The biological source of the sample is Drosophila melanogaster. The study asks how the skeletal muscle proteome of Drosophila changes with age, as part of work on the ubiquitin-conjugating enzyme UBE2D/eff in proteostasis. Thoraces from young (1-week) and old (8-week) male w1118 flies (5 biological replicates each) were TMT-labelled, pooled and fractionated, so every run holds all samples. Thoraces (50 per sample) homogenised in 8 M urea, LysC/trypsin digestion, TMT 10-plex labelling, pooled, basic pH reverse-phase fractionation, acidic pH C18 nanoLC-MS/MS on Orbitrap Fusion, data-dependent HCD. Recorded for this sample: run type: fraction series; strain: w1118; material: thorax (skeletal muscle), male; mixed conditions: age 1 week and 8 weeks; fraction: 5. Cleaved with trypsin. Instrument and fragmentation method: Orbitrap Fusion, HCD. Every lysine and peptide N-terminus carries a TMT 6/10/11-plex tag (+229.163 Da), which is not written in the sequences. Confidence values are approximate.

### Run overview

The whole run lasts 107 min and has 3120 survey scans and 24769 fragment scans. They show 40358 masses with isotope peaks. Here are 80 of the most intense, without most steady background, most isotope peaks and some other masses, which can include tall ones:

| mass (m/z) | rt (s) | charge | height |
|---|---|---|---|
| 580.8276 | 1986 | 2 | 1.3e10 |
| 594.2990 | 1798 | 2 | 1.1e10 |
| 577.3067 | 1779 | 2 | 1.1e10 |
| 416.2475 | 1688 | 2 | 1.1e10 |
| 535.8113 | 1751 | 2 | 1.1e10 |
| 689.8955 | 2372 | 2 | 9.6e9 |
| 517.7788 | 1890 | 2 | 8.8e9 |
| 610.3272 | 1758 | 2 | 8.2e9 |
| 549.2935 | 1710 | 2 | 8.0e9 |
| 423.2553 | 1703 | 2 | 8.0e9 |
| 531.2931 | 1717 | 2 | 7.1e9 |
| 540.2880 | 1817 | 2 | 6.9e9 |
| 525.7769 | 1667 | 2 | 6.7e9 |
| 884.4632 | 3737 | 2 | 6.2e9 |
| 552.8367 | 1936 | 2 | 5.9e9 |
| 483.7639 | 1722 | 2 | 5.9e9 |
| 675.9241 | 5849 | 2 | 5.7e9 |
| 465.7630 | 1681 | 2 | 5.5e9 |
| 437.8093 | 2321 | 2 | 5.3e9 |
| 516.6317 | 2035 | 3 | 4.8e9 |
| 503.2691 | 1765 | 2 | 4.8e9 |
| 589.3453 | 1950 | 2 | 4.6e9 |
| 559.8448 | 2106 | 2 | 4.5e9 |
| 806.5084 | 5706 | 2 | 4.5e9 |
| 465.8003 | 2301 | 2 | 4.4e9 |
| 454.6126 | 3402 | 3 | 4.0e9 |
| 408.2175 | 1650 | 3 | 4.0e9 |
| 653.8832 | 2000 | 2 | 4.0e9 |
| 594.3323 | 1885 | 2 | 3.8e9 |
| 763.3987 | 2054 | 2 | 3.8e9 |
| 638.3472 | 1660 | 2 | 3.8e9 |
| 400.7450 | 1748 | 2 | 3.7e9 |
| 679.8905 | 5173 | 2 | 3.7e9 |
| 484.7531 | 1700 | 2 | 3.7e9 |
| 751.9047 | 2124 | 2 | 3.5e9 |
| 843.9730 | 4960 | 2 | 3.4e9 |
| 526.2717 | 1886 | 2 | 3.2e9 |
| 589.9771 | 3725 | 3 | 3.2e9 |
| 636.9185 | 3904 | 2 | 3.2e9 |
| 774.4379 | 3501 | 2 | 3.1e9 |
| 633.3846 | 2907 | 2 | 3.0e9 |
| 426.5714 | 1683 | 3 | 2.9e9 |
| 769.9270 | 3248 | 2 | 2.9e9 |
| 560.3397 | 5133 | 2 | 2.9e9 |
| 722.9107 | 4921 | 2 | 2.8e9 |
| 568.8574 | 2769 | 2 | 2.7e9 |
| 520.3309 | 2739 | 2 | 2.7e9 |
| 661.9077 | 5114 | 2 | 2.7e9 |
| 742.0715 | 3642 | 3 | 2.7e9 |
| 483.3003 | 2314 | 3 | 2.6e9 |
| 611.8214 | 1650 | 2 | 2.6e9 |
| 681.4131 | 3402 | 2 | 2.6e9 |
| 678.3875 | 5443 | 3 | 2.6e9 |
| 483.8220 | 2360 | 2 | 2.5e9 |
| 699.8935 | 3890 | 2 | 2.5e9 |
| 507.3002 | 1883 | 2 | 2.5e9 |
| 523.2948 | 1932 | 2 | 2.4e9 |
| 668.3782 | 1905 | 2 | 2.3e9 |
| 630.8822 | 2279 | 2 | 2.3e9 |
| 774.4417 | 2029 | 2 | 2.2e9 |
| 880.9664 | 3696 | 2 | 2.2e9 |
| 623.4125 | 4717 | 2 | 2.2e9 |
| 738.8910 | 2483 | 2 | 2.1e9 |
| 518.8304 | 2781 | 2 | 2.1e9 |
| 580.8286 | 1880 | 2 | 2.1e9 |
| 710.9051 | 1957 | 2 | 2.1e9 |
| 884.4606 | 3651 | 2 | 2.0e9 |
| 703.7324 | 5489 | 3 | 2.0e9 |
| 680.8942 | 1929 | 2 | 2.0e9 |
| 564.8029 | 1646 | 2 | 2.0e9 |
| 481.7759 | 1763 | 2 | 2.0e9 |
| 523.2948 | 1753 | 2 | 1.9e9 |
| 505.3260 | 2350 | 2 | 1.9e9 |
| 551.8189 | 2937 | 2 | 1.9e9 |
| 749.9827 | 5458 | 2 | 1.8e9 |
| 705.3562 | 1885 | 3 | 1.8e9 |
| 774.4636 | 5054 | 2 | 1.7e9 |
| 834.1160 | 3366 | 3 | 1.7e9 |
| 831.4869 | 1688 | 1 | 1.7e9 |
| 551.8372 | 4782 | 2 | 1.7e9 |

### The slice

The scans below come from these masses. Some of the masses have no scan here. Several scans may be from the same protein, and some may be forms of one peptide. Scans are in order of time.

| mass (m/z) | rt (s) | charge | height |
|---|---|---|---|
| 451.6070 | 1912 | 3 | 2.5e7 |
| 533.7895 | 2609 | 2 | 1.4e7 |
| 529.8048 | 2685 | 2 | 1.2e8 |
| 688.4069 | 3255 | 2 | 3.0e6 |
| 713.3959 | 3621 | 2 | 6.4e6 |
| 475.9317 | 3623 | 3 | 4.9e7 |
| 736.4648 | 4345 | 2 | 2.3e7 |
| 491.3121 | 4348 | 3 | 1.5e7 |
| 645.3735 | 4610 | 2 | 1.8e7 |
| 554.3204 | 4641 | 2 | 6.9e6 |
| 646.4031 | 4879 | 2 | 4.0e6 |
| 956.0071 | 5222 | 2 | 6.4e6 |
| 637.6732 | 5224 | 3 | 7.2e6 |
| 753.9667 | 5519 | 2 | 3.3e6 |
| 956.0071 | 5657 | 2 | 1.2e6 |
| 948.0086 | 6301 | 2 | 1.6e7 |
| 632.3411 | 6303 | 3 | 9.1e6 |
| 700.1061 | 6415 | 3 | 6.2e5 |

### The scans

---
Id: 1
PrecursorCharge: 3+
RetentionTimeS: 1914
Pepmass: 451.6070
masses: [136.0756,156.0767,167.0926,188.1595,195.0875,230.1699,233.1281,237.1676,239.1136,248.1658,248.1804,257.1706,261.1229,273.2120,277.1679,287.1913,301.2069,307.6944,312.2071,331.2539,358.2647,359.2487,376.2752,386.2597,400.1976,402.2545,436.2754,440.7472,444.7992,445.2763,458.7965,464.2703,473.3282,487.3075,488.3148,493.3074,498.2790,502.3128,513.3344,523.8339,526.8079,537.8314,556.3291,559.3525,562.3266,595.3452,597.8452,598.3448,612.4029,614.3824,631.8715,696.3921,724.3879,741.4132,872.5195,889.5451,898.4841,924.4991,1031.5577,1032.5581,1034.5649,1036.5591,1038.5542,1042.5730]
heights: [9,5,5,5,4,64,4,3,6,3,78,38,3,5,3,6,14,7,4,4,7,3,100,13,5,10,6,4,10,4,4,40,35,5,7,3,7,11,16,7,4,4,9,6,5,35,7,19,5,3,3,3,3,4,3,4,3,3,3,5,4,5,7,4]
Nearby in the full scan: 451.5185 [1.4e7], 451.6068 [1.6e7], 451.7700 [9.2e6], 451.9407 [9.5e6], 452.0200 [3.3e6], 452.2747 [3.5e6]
Suggested sequence: AYPYRPK
Assignment confidence: 95%
Marked peaks: y1 = 376.2752, y2 = 473.3282, y2++ = 237.1676, y5 = 889.5451, y5++ = 445.2763, y6++ = 526.8079, b1 = 301.2069, b2 = 464.2703, b4 = 724.3879, b5++ = 440.7472, y1-H2O = 358.2647, y1-NH3 = 359.2487, y3-NH3 = 612.4029, y5-NH3 = 872.5195, a1 = 273.2120, a2 = 436.2754, a4 = 696.3921, Imm-Y = 136.0756, intact tag = 230.1699

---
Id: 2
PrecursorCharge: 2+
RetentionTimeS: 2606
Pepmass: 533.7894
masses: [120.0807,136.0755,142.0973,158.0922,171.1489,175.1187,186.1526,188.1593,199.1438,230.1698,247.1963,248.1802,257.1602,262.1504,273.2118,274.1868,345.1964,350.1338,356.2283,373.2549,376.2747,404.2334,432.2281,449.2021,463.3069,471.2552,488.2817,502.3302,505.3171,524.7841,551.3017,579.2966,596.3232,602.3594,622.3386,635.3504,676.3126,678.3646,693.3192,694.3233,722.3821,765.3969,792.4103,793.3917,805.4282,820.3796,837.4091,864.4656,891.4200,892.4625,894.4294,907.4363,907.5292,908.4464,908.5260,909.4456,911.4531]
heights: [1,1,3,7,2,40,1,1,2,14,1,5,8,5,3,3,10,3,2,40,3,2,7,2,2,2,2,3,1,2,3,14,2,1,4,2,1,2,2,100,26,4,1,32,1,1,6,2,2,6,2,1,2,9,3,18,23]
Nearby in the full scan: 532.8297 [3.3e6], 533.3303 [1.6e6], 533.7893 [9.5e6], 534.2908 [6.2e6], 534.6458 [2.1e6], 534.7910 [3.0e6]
Suggested sequence: DSFDVVR
Assignment confidence: 99%
Marked peaks: y1 = 175.1187, y2 = 274.1868, y3 = 373.2549, y4 = 488.2817, y5 = 635.3504, y6 = 722.3821, b1 = 345.1964, b2 = 432.2281, b3 = 579.2966, b4 = 694.3233, b5 = 793.3917, b6 = 892.4625, y1-NH3 = 158.0922, y2-NH3 = 257.1602, y3-NH3 = 356.2283, y4-NH3 = 471.2552, b4-H2O = 676.3126, a2 = 404.2334, a3 = 551.3017, a5 = 765.3969, a6 = 864.4656, precursor-H2O++ = 524.7841, internal VV-CO = 171.1489, internal VV = 199.1438, internal SFD = 350.1338, internal SFDV = 449.2021, Imm-F = 120.0807, intact tag = 230.1698

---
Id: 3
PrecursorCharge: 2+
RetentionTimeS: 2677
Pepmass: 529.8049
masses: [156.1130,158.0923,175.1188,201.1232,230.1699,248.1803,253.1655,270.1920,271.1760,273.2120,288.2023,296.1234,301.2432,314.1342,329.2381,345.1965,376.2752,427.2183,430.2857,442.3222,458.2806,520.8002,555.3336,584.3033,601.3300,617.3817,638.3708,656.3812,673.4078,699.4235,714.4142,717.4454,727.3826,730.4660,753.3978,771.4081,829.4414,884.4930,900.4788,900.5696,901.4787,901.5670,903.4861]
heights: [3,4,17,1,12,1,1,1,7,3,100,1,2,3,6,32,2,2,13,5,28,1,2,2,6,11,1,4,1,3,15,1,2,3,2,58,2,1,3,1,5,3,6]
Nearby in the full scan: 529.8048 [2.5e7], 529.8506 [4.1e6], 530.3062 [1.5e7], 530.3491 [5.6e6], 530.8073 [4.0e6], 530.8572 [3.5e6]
Suggested sequence: DIPTDLR
Assignment confidence: 99%
Marked peaks: y1 = 175.1188, y2 = 288.2023, y5 = 601.3300, y6 = 714.4142, b1 = 345.1965, b2 = 458.2806, b3 = 555.3336, b4 = 656.3812, b5 = 771.4081, b6 = 884.4930, y1-NH3 = 158.0923, y2-H2O = 270.1920, y2-NH3 = 271.1760, y5-NH3 = 584.3033, b4-H2O = 638.3708, b5-H2O = 753.3978, a2 = 430.2857, precursor-H2O++ = 520.8002, internal PTD-H2O = 296.1234, internal PTD = 314.1342, internal IPTD = 427.2183, intact tag = 230.1699

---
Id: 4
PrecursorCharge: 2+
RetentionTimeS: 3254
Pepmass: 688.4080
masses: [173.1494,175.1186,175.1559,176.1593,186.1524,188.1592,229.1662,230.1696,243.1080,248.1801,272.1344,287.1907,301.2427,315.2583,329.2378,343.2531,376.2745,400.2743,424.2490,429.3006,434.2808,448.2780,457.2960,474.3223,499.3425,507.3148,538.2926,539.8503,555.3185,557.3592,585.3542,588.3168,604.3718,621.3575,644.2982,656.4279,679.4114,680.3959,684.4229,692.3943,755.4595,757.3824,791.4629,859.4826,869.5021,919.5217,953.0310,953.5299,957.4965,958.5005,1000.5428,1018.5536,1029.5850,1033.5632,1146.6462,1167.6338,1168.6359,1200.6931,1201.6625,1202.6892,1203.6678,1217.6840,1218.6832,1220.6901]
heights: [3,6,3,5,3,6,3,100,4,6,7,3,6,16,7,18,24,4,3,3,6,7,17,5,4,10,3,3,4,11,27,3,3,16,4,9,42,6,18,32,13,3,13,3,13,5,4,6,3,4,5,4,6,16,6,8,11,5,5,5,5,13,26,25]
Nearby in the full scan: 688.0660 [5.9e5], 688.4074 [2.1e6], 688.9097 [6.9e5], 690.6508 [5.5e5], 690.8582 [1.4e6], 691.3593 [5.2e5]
Suggested sequence: LNQVANMK
Assignment confidence: 99%
Marked peaks: y1 = 376.2745, y2 = 507.3148, y3 = 621.3575, y4 = 692.3943, y5 = 791.4629, y6 = 919.5217, y7 = 1033.5632, b1 = 343.2531, b2 = 457.2960, b3 = 585.3542, b4 = 684.4229, b5 = 755.4595, b6 = 869.5021, b7 = 1000.5428, a1 = 315.2583, a2 = 429.3006, a3 = 557.3592, a4 = 656.4279, internal NQ = 243.1080, intact tag = 230.1696

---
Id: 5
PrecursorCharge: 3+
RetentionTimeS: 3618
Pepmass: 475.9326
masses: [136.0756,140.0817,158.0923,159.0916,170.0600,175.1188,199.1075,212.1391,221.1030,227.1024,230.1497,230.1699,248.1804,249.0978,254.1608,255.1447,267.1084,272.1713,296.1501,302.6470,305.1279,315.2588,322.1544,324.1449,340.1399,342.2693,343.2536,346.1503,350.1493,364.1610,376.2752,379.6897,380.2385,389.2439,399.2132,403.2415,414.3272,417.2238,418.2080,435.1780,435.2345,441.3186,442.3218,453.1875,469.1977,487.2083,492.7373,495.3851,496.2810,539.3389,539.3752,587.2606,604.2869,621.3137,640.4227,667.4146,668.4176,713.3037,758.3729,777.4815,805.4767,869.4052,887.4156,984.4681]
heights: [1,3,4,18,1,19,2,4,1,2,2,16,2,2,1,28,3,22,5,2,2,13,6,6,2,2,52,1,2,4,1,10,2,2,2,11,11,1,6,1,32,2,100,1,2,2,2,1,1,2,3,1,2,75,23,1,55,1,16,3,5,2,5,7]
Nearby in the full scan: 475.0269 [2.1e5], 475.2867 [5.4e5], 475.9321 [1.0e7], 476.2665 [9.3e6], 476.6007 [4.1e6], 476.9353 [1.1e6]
Suggested sequence: LVPEHWYPR
Assignment confidence: 99%
Marked peaks: y1 = 175.1188, y2 = 272.1713, y3 = 435.2345, y4 = 621.3137, y5 = 758.3729, y5++ = 379.6897, y6 = 887.4156, y7 = 984.4681, y7++ = 492.7373, b1 = 343.2536, b2 = 442.3218, b3 = 539.3752, b4 = 668.4176, b5 = 805.4767, b5++ = 403.2415, b6++ = 496.2810, y1-NH3 = 158.0923, y2-H2O = 254.1608, y2-NH3 = 255.1447, y3-H2O = 417.2238, y3-NH3 = 418.2080, y4-NH3 = 604.2869, y4-NH3++ = 302.6470, y6-H2O = 869.4052, a1 = 315.2588, a2 = 414.3272, a4 = 640.4227, a5 = 777.4815, internal PE-CO = 199.1075, internal PE = 227.1024, internal EH-H2O = 249.0978, internal EH = 267.1084, internal HW-CO = 296.1501, internal WY-CO = 322.1544, internal HW = 324.1449, internal PEH-H2O = 346.1503, internal WY = 350.1493, internal PEH = 364.1610, internal EHW-H2O = 435.1780, internal EHW = 453.1875, internal HWY = 487.2083, internal PEHWY = 713.3037, Imm-Y = 136.0756, Imm-W = 159.0916, intact tag = 230.1699

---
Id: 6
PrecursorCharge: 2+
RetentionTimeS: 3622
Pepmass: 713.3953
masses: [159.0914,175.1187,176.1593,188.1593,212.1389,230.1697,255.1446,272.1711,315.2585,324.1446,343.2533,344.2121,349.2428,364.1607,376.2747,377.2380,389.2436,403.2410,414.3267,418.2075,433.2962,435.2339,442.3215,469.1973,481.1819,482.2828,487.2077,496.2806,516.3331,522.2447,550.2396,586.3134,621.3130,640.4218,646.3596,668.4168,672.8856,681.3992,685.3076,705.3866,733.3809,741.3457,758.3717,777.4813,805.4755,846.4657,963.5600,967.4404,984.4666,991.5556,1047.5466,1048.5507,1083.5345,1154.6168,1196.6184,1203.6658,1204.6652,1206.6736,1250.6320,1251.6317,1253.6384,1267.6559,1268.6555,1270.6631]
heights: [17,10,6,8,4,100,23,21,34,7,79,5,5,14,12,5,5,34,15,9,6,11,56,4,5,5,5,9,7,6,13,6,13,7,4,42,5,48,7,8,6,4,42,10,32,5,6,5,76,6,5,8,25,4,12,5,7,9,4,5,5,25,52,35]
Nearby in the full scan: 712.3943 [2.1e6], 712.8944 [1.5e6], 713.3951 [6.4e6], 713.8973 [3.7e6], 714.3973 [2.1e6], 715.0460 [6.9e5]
The same neutral mass as scan 5, in a different charge state and at about the same time. The peaks in common include scan 5's b5++, b6++, y1, y2, y3, y4, y5 and y7.
Suggested sequence: LVPEHWYPR
Assignment confidence: 99%
Marked peaks: y1 = 175.1187, y2 = 272.1711, y3 = 435.2339, y4 = 621.3130, y5 = 758.3717, y7 = 984.4666, y8 = 1083.5345, b1 = 343.2533, b2 = 442.3215, b4 = 668.4168, b5 = 805.4755, b5++ = 403.2410, b6 = 991.5556, b6++ = 496.2806, b7 = 1154.6168, y2-NH3 = 255.1446, y3-NH3 = 418.2075, y5-NH3 = 741.3457, y7-NH3 = 967.4404, a1 = 315.2585, a2 = 414.3267, a4 = 640.4218, a5 = 777.4813, a6 = 963.5600, internal HW = 324.1446, internal PEH = 364.1607, internal HWY = 487.2077, internal PEHW = 550.2396, Imm-W = 159.0914, intact tag = 230.1697

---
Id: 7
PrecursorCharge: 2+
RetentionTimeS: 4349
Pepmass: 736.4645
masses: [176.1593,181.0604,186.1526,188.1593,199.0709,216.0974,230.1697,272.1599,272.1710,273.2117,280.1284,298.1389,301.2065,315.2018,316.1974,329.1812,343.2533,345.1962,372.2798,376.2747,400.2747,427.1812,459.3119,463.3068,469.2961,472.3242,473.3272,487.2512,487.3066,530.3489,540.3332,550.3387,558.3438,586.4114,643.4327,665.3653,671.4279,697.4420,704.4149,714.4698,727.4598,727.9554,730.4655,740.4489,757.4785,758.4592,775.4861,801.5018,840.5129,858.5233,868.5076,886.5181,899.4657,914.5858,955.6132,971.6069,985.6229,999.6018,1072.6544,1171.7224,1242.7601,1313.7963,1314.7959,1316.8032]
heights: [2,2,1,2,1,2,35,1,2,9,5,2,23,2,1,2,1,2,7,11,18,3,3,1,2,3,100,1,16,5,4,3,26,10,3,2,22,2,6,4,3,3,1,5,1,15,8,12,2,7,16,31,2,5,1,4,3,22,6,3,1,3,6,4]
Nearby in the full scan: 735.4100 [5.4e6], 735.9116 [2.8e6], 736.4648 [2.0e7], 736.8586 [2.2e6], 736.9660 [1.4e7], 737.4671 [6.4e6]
Suggested sequence: AVSALSQIPK
Assignment confidence: 99%
Marked peaks: y1 = 376.2747, y2 = 473.3272, y3 = 586.4114, y4 = 714.4698, y5 = 801.5018, y6 = 914.5858, y7 = 985.6229, y8 = 1072.6544, y9 = 1171.7224, b1 = 301.2065, b2 = 400.2747, b3 = 487.3066, b4 = 558.3438, b5 = 671.4279, b6 = 758.4592, b7 = 886.5181, b8 = 999.6018, y4-NH3 = 697.4420, b3-H2O = 469.2961, b4-H2O = 540.3332, b6-H2O = 740.4489, b7-H2O = 868.5076, a1 = 273.2117, a2 = 372.2798, a3 = 459.3119, a4 = 530.3489, a5 = 643.4327, a6 = 730.4655, a7 = 858.5233, a8 = 971.6069, precursor-H2O++ = 727.4598, precursor-NH3++ = 727.9554, internal SQ = 216.0974, internal SAL = 272.1599, internal LSQ = 329.1812, intact tag = 230.1697

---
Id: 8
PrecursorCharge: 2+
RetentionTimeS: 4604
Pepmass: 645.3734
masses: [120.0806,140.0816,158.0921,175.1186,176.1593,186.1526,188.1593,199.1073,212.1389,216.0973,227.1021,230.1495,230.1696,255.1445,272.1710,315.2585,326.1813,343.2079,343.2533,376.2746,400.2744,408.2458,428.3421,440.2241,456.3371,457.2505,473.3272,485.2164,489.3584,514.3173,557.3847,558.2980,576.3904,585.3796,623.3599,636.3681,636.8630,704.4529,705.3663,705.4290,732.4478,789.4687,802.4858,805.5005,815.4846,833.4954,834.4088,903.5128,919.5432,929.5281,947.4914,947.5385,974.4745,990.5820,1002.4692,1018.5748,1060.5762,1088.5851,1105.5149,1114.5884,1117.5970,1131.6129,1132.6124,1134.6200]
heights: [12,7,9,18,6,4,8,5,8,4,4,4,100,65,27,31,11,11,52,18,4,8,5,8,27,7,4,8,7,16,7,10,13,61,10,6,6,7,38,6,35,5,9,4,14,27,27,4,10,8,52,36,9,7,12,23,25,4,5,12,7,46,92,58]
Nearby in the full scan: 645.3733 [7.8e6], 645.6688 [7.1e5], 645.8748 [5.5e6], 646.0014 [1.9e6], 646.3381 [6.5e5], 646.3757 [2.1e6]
Suggested sequence: LLEFTNAPR
Assignment confidence: 99%
Marked peaks: y1 = 175.1186, y2 = 272.1710, y3 = 343.2079, y4 = 457.2505, y5 = 558.2980, y6 = 705.3663, y7 = 834.4088, y8 = 947.4914, b1 = 343.2533, b2 = 456.3371, b3 = 585.3796, b4 = 732.4478, b5 = 833.4954, b6 = 947.5385, b7 = 1018.5748, y1-NH3 = 158.0921, y2-NH3 = 255.1445, y3-NH3 = 326.1813, y4-NH3 = 440.2241, b5-H2O = 815.4846, b6-H2O = 929.5281, a1 = 315.2585, a2 = 428.3421, a3 = 557.3847, a4 = 704.4529, a5 = 805.5005, a6 = 919.5432, a7 = 990.5820, precursor-H2O++ = 636.3681, precursor-NH3++ = 636.8630, internal TN = 216.0973, Imm-F = 120.0806, intact tag = 230.1696

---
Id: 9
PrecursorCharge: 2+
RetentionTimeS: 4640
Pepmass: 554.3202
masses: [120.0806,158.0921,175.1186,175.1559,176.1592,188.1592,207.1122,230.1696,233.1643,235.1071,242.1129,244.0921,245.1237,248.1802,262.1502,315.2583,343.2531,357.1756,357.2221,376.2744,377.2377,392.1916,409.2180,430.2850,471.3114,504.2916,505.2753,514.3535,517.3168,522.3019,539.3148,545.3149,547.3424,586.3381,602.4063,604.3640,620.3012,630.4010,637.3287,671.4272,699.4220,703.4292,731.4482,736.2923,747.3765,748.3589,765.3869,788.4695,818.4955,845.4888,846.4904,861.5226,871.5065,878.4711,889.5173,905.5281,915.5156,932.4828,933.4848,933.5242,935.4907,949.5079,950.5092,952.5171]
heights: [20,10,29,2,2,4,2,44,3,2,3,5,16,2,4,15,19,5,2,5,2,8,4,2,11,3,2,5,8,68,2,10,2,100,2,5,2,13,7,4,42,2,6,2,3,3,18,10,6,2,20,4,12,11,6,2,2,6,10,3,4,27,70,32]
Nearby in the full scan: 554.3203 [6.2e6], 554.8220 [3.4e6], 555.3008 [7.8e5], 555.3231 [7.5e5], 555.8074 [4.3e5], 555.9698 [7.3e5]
Suggested sequence: LQDFLSR
Assignment confidence: 70%
Could also be: LQDLFSR [25%]
The order of two neighbouring residues is in doubt.
Marked peaks under the best match: y1 = 175.1186, y2 = 262.1502, y4 = 522.3019, y5 = 637.3287, y6 = 765.3869, b1 = 343.2531, b2 = 471.3114, b3 = 586.3381, b5 = 846.4904, b6 = 933.5242, y1-NH3 = 158.0921, y2-NH3 = 245.1237, y3-H2O = 357.2221, y4-H2O = 504.2916, y4-NH3 = 505.2753, y5-NH3 = 620.3012, y6-H2O = 747.3765, y6-NH3 = 748.3589, b6-H2O = 915.5156, a1 = 315.2583, a5 = 818.4955, a6 = 905.5281, precursor-H2O++ = 545.3149, internal QD = 244.0921, Imm-F = 120.0806, intact tag = 230.1696

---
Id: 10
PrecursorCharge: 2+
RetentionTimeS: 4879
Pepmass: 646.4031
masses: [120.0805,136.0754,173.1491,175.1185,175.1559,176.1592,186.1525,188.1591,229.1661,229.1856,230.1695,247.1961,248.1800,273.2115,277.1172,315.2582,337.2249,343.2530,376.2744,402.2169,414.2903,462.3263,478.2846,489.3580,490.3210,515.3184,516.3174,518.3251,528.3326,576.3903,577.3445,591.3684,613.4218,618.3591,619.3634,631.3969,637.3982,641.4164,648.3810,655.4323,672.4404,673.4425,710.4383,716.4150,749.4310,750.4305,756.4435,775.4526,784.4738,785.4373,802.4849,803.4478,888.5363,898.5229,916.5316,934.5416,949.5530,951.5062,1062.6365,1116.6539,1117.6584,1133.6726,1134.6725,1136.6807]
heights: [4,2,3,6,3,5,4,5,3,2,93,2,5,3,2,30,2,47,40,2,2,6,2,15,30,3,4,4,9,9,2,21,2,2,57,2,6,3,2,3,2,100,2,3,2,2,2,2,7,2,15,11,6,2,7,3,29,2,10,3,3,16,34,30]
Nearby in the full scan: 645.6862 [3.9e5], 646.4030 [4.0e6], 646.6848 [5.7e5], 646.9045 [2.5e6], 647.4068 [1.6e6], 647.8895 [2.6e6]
Suggested sequence: LFEPSIK
Assignment confidence: 99%
Marked peaks: y1 = 376.2744, y2 = 489.3580, y3 = 576.3903, y4 = 673.4425, y4++ = 337.2249, y5 = 802.4849, y6 = 949.5530, b1 = 343.2530, b2 = 490.3210, b3 = 619.3634, b4 = 716.4150, b5 = 803.4478, b6 = 916.5316, y4-H2O = 655.4323, y5-H2O = 784.4738, b5-H2O = 785.4373, b6-H2O = 898.5229, a1 = 315.2582, a2 = 462.3263, a3 = 591.3684, a5 = 775.4526, a6 = 888.5363, precursor-H2O++ = 637.3982, internal FE = 277.1172, Imm-F = 120.0805, intact tag = 230.1695

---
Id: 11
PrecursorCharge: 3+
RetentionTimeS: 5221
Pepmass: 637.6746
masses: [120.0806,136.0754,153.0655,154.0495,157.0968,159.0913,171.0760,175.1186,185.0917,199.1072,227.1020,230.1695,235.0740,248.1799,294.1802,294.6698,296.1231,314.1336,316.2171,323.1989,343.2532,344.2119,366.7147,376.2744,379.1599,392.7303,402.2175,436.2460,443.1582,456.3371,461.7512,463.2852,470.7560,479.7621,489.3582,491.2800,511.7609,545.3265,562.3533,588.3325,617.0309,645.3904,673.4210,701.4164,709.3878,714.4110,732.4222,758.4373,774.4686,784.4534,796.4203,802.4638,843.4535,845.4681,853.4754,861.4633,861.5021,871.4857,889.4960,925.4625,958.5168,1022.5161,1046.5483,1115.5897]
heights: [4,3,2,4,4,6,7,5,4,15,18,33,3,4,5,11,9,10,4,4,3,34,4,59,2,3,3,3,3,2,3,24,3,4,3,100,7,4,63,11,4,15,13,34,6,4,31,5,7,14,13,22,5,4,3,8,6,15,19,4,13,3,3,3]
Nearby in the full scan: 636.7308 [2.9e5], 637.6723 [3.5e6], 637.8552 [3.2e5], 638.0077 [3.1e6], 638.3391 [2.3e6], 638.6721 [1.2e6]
Suggested sequence: NFPLTSPESM(+15.99)WK
Assignment confidence: 99%
Marked peaks: y1 = 376.2744, y2 = 562.3533, y3 = 709.3878, y4 = 796.4203, y5 = 925.4625, y6 = 1022.5161, y6++ = 511.7609, b1 = 344.2119, b2 = 491.2800, b3 = 588.3325, b4 = 701.4164, b5 = 802.4638, b6 = 889.4960, b8 = 1115.5897, y2-NH3 = 545.3265, y3-CH4SO = 645.3904, y4-CH4SO = 732.4222, y5-CH4SO = 861.4633, y6-CH4SO = 958.5168, y6-CH4SO++ = 479.7621, b5-H2O = 784.4534, b6-H2O = 871.4857, a1 = 316.2171, a2 = 463.2852, a4 = 673.4210, a5 = 774.4686, a6 = 861.5021, internal SP-CO = 157.0968, internal SP = 185.0917, internal PE-CO = 199.1072, internal PE = 227.1020, internal SM(+15.99) = 235.0740, internal SPE-H2O = 296.1231, internal SPE = 314.1336, Imm-F = 120.0806, Imm-W = 159.0913, intact tag = 230.1695

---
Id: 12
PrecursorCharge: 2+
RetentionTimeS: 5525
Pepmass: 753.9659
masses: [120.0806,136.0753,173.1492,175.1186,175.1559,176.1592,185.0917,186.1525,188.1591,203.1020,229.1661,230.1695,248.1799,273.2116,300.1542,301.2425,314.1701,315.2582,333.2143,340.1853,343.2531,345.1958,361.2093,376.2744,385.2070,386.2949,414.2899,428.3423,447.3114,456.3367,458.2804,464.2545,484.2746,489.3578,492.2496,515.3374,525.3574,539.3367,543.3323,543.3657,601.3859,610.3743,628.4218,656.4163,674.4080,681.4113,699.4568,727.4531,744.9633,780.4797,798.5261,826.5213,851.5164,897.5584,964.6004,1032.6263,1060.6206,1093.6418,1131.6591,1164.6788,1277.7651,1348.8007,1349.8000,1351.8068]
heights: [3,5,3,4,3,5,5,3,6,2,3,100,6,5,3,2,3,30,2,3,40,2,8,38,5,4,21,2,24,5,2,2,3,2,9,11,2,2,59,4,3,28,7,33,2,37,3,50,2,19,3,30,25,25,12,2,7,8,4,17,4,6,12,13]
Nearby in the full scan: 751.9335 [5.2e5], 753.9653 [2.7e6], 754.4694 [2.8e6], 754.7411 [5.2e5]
Suggested sequence: IAEIAVAYAK
Assignment confidence: 99%
Marked peaks: y1 = 376.2744, y2 = 447.3114, y3 = 610.3743, y4 = 681.4113, y5 = 780.4797, y6 = 851.5164, y7 = 964.6004, y8 = 1093.6418, y9 = 1164.6788, b1 = 343.2531, b2 = 414.2899, b3 = 543.3323, b4 = 656.4163, b5 = 727.4531, b6 = 826.5213, b7 = 897.5584, b8 = 1060.6206, b9 = 1131.6591, a1 = 315.2582, a2 = 386.2949, a3 = 515.3374, a4 = 628.4218, a5 = 699.4568, a6 = 798.5261, a8 = 1032.6263, precursor-H2O++ = 744.9633, internal AEI = 314.1701, internal AEIA = 385.2070, Imm-Y = 136.0753, intact tag = 230.1695

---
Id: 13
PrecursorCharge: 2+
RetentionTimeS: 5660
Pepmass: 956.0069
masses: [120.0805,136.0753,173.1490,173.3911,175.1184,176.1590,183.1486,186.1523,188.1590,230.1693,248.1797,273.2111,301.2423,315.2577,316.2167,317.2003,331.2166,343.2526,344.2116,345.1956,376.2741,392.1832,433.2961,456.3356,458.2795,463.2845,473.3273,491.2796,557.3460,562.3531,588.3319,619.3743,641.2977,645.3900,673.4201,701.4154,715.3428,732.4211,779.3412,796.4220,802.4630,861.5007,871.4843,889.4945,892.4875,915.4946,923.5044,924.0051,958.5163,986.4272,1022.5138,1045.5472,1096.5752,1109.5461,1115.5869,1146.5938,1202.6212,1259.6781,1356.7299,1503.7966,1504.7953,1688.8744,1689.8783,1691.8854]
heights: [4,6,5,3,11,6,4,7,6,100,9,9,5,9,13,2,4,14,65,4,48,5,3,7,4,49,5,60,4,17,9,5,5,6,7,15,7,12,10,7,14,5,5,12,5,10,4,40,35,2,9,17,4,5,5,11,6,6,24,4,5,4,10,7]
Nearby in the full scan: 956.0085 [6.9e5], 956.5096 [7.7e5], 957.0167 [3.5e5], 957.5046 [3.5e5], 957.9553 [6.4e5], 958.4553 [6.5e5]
Same neutral mass as scan 11, in a different charge state, but 7 min later. Shared peaks include scan 11's b4, b5, b6, b8, y1, y2, y4 and y6.
Suggested sequence: NFPLTSPESM(+15.99)WK
Assignment confidence: 99%
Marked peaks: y1 = 376.2741, y2 = 562.3531, y4 = 796.4220, y6 = 1022.5138, y7 = 1109.5461, b1 = 344.2116, b2 = 491.2796, b3 = 588.3319, b4 = 701.4154, b5 = 802.4630, b6 = 889.4945, b8 = 1115.5869, b9 = 1202.6212, y3-CH4SO = 645.3900, y4-CH4SO = 732.4211, y6-CH4SO = 958.5163, y7-CH4SO = 1045.5472, y8-CH4SO = 1146.5938, y9-CH4SO = 1259.6781, y10-CH4SO = 1356.7299, y11-CH4SO = 1503.7966, b6-H2O = 871.4843, a1 = 316.2167, a2 = 463.2845, a4 = 673.4201, a6 = 861.5007, precursor-CH4SO++ = 924.0051, Imm-F = 120.0805, intact tag = 230.1693, y11-CH4SO 13C = 1504.7953

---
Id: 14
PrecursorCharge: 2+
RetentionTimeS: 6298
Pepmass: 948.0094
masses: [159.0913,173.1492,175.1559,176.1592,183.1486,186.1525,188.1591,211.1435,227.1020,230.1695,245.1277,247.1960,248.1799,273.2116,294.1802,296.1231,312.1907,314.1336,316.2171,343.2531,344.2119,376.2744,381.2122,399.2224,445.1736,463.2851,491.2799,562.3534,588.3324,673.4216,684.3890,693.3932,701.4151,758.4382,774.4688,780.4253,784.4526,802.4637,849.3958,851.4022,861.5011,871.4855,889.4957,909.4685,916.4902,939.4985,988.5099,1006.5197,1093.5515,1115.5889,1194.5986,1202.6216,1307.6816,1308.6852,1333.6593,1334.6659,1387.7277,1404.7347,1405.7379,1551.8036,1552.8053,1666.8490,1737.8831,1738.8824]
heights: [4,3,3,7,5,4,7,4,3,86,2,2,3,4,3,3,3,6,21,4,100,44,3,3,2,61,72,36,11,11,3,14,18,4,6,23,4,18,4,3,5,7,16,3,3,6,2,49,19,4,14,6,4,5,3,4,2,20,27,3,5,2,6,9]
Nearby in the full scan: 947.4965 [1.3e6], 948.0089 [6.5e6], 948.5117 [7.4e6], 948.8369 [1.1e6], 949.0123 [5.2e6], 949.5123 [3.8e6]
Against scan 13, this peptide measures about 15.99 Da lighter. Recurring here: that scan's b3, b4, b5, b6, b8, b9, y1 and y2. Moved by the same mass: scan 13's y4 to 780.4253, y6 to 1006.5197, y7 to 1093.5515.
Suggested sequence: NFPLTSPESMWK
Assignment confidence: 99%
Marked peaks: y1 = 376.2744, y2 = 562.3534, y3 = 693.3932, y4 = 780.4253, y5 = 909.4685, y6 = 1006.5197, y7 = 1093.5515, y8 = 1194.5986, y9 = 1307.6816, y10 = 1404.7347, y11 = 1551.8036, b1 = 344.2119, b2 = 491.2799, b3 = 588.3324, b4 = 701.4151, b5 = 802.4637, b6 = 889.4957, b8 = 1115.5889, b9 = 1202.6216, b10 = 1333.6593, y6-H2O = 988.5099, b4-NH3 = 684.3890, b5-H2O = 784.4526, b6-H2O = 871.4855, a1 = 316.2171, a2 = 463.2851, a4 = 673.4216, a5 = 774.4688, a6 = 861.5011, precursor-NH3++ = 939.4985, internal PL-CO = 183.1486, internal PL = 211.1435, internal PE = 227.1020, internal FP = 245.1277, internal PLT-H2O = 294.1802, internal SPE-H2O = 296.1231, internal PLT = 312.1907, internal SPE = 314.1336, internal PLTS = 399.2224, internal PESM = 445.1736, Imm-W = 159.0913, intact tag = 230.1695, y9 13C = 1308.6852, b10 13C = 1334.6659, y10 13C = 1405.7379

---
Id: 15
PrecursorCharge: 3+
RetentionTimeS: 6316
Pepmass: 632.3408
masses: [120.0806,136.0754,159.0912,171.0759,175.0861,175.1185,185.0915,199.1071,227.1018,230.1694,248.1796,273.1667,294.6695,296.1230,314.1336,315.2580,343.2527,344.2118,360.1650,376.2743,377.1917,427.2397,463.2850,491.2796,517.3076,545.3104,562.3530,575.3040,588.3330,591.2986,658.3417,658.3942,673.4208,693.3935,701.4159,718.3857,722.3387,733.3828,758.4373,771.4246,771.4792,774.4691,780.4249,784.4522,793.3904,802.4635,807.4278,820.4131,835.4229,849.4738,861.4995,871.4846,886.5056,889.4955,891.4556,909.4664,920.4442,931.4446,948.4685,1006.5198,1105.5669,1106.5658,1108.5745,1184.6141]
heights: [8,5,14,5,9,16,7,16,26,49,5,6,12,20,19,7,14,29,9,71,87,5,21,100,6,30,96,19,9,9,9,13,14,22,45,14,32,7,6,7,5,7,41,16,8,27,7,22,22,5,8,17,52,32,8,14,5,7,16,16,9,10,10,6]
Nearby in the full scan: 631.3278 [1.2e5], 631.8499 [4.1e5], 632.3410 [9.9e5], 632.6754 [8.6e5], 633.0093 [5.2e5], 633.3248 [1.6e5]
The same neutral mass as scan 14, at another charge and at about the same time. Recurring here: scan 14's b5, b6, y1, y2, y3, y4, y5 and y6.
Suggested sequence: NFPLTSPESMWK
Assignment confidence: 99%
Marked peaks: y1 = 376.2743, y2 = 562.3530, y3 = 693.3935, y4 = 780.4249, y5 = 909.4664, y6 = 1006.5198, b1 = 344.2118, b2 = 491.2796, b3 = 588.3330, b4 = 701.4159, b5 = 802.4635, b6 = 889.4955, y2-NH3++ = 273.1667, y5-H2O = 891.4556, b5-H2O = 784.4522, b6-H2O = 871.4846, b9-H2O = 1184.6141, a2 = 463.2850, a4 = 673.4208, a5 = 774.4691, a6 = 861.4995, internal SP = 185.0915, internal PE-CO = 199.1071, internal PE = 227.1018, internal SPE-H2O = 296.1230, internal SPE = 314.1336, Imm-F = 120.0806, Imm-W = 159.0912, intact tag = 230.1694

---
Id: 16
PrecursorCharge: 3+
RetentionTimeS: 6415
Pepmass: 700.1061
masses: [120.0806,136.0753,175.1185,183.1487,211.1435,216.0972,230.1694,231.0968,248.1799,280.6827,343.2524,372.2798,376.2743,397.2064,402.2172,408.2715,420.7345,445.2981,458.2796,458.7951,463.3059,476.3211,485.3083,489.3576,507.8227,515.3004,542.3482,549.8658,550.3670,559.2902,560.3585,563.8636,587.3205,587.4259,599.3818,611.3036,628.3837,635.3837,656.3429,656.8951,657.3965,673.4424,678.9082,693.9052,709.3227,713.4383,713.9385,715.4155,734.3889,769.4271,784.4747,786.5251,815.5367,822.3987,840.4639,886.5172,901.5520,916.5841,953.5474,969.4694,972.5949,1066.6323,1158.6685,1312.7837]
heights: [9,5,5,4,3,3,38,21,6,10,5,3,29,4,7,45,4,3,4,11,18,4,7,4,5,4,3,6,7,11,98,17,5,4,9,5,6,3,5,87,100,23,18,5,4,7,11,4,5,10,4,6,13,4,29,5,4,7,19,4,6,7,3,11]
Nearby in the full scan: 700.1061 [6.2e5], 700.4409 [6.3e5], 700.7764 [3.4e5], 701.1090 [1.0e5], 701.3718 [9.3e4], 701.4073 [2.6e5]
Suggested sequence: KLDTPLADILPSK
Assignment confidence: 99%
Marked peaks: y1 = 376.2743, y2 = 463.3059, y3 = 560.3585, y3++ = 280.6827, y4 = 673.4424, y5 = 786.5251, y6 = 901.5520, y7 = 972.5949, b1 = 587.4259, b3 = 815.5367, b3++ = 408.2715, b4 = 916.5841, b4++ = 458.7951, b6++ = 563.8636, b7++ = 599.3818, b8 = 1312.7837, b8++ = 656.8951, b9++ = 713.4383, y2-H2O = 445.2981, y3-H2O = 542.3482, internal PL-CO = 183.1487, internal PL = 211.1435, internal PLAD = 397.2064, intact tag = 230.1694, b8++ 13C = 657.3965, b9++ 13C = 713.9385

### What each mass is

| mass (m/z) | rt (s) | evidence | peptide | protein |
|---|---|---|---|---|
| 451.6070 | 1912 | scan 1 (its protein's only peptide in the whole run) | AYPYRPK | RE39480p (Q8SXZ7) (rests on one peptide) |
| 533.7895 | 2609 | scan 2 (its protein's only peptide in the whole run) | DSFDVVR | Abcd1 (rests on one peptide) |
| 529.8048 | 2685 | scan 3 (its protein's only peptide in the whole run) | DIPTDLR | AOX1 (rests on one peptide) |
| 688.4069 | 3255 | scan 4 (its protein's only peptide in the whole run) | LNQVANMK | MBD-R2 (rests on one peptide) |
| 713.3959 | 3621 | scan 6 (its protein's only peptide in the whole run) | LVPEHWYPR | GstT4 (rests on one peptide) |
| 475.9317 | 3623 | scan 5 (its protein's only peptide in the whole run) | LVPEHWYPR | GstT4 (rests on one peptide) |
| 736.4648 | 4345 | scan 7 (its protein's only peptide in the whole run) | AVSALSQIPK | Cand1 (rests on one peptide) |
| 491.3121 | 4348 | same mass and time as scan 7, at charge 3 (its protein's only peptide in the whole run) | AVSALSQIPK | Cand1 (rests on one peptide) |
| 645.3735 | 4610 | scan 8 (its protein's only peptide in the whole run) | LLEFTNAPR | pinta (rests on one peptide) |
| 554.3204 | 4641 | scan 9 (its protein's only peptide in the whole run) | LQDFLSR (uncertain) | Pex3, if the peptide is right (rests on one peptide) |
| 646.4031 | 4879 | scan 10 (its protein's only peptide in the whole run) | LFEPSIK | Ggt-1 (rests on one peptide) |
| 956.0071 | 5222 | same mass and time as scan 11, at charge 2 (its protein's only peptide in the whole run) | NFPLTSPESM(+15.99)WK | RH13728p (Q8SXG0) (rests on one peptide) |
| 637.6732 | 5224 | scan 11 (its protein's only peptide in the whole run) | NFPLTSPESM(+15.99)WK | RH13728p (Q8SXG0) (rests on one peptide) |
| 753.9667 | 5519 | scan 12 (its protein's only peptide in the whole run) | IAEIAVAYAK | Pbgs (rests on one peptide) |
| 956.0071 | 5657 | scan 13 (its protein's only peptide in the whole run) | NFPLTSPESM(+15.99)WK | RH13728p (Q8SXG0) (rests on one peptide) |
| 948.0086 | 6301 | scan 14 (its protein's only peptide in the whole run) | NFPLTSPESMWK | RH13728p (Q8SXG0) (rests on one peptide) |
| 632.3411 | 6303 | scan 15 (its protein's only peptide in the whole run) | NFPLTSPESMWK | RH13728p (Q8SXG0) (rests on one peptide) |
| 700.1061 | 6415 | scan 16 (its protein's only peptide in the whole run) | KLDTPLADILPSK | Taf1 (rests on one peptide) |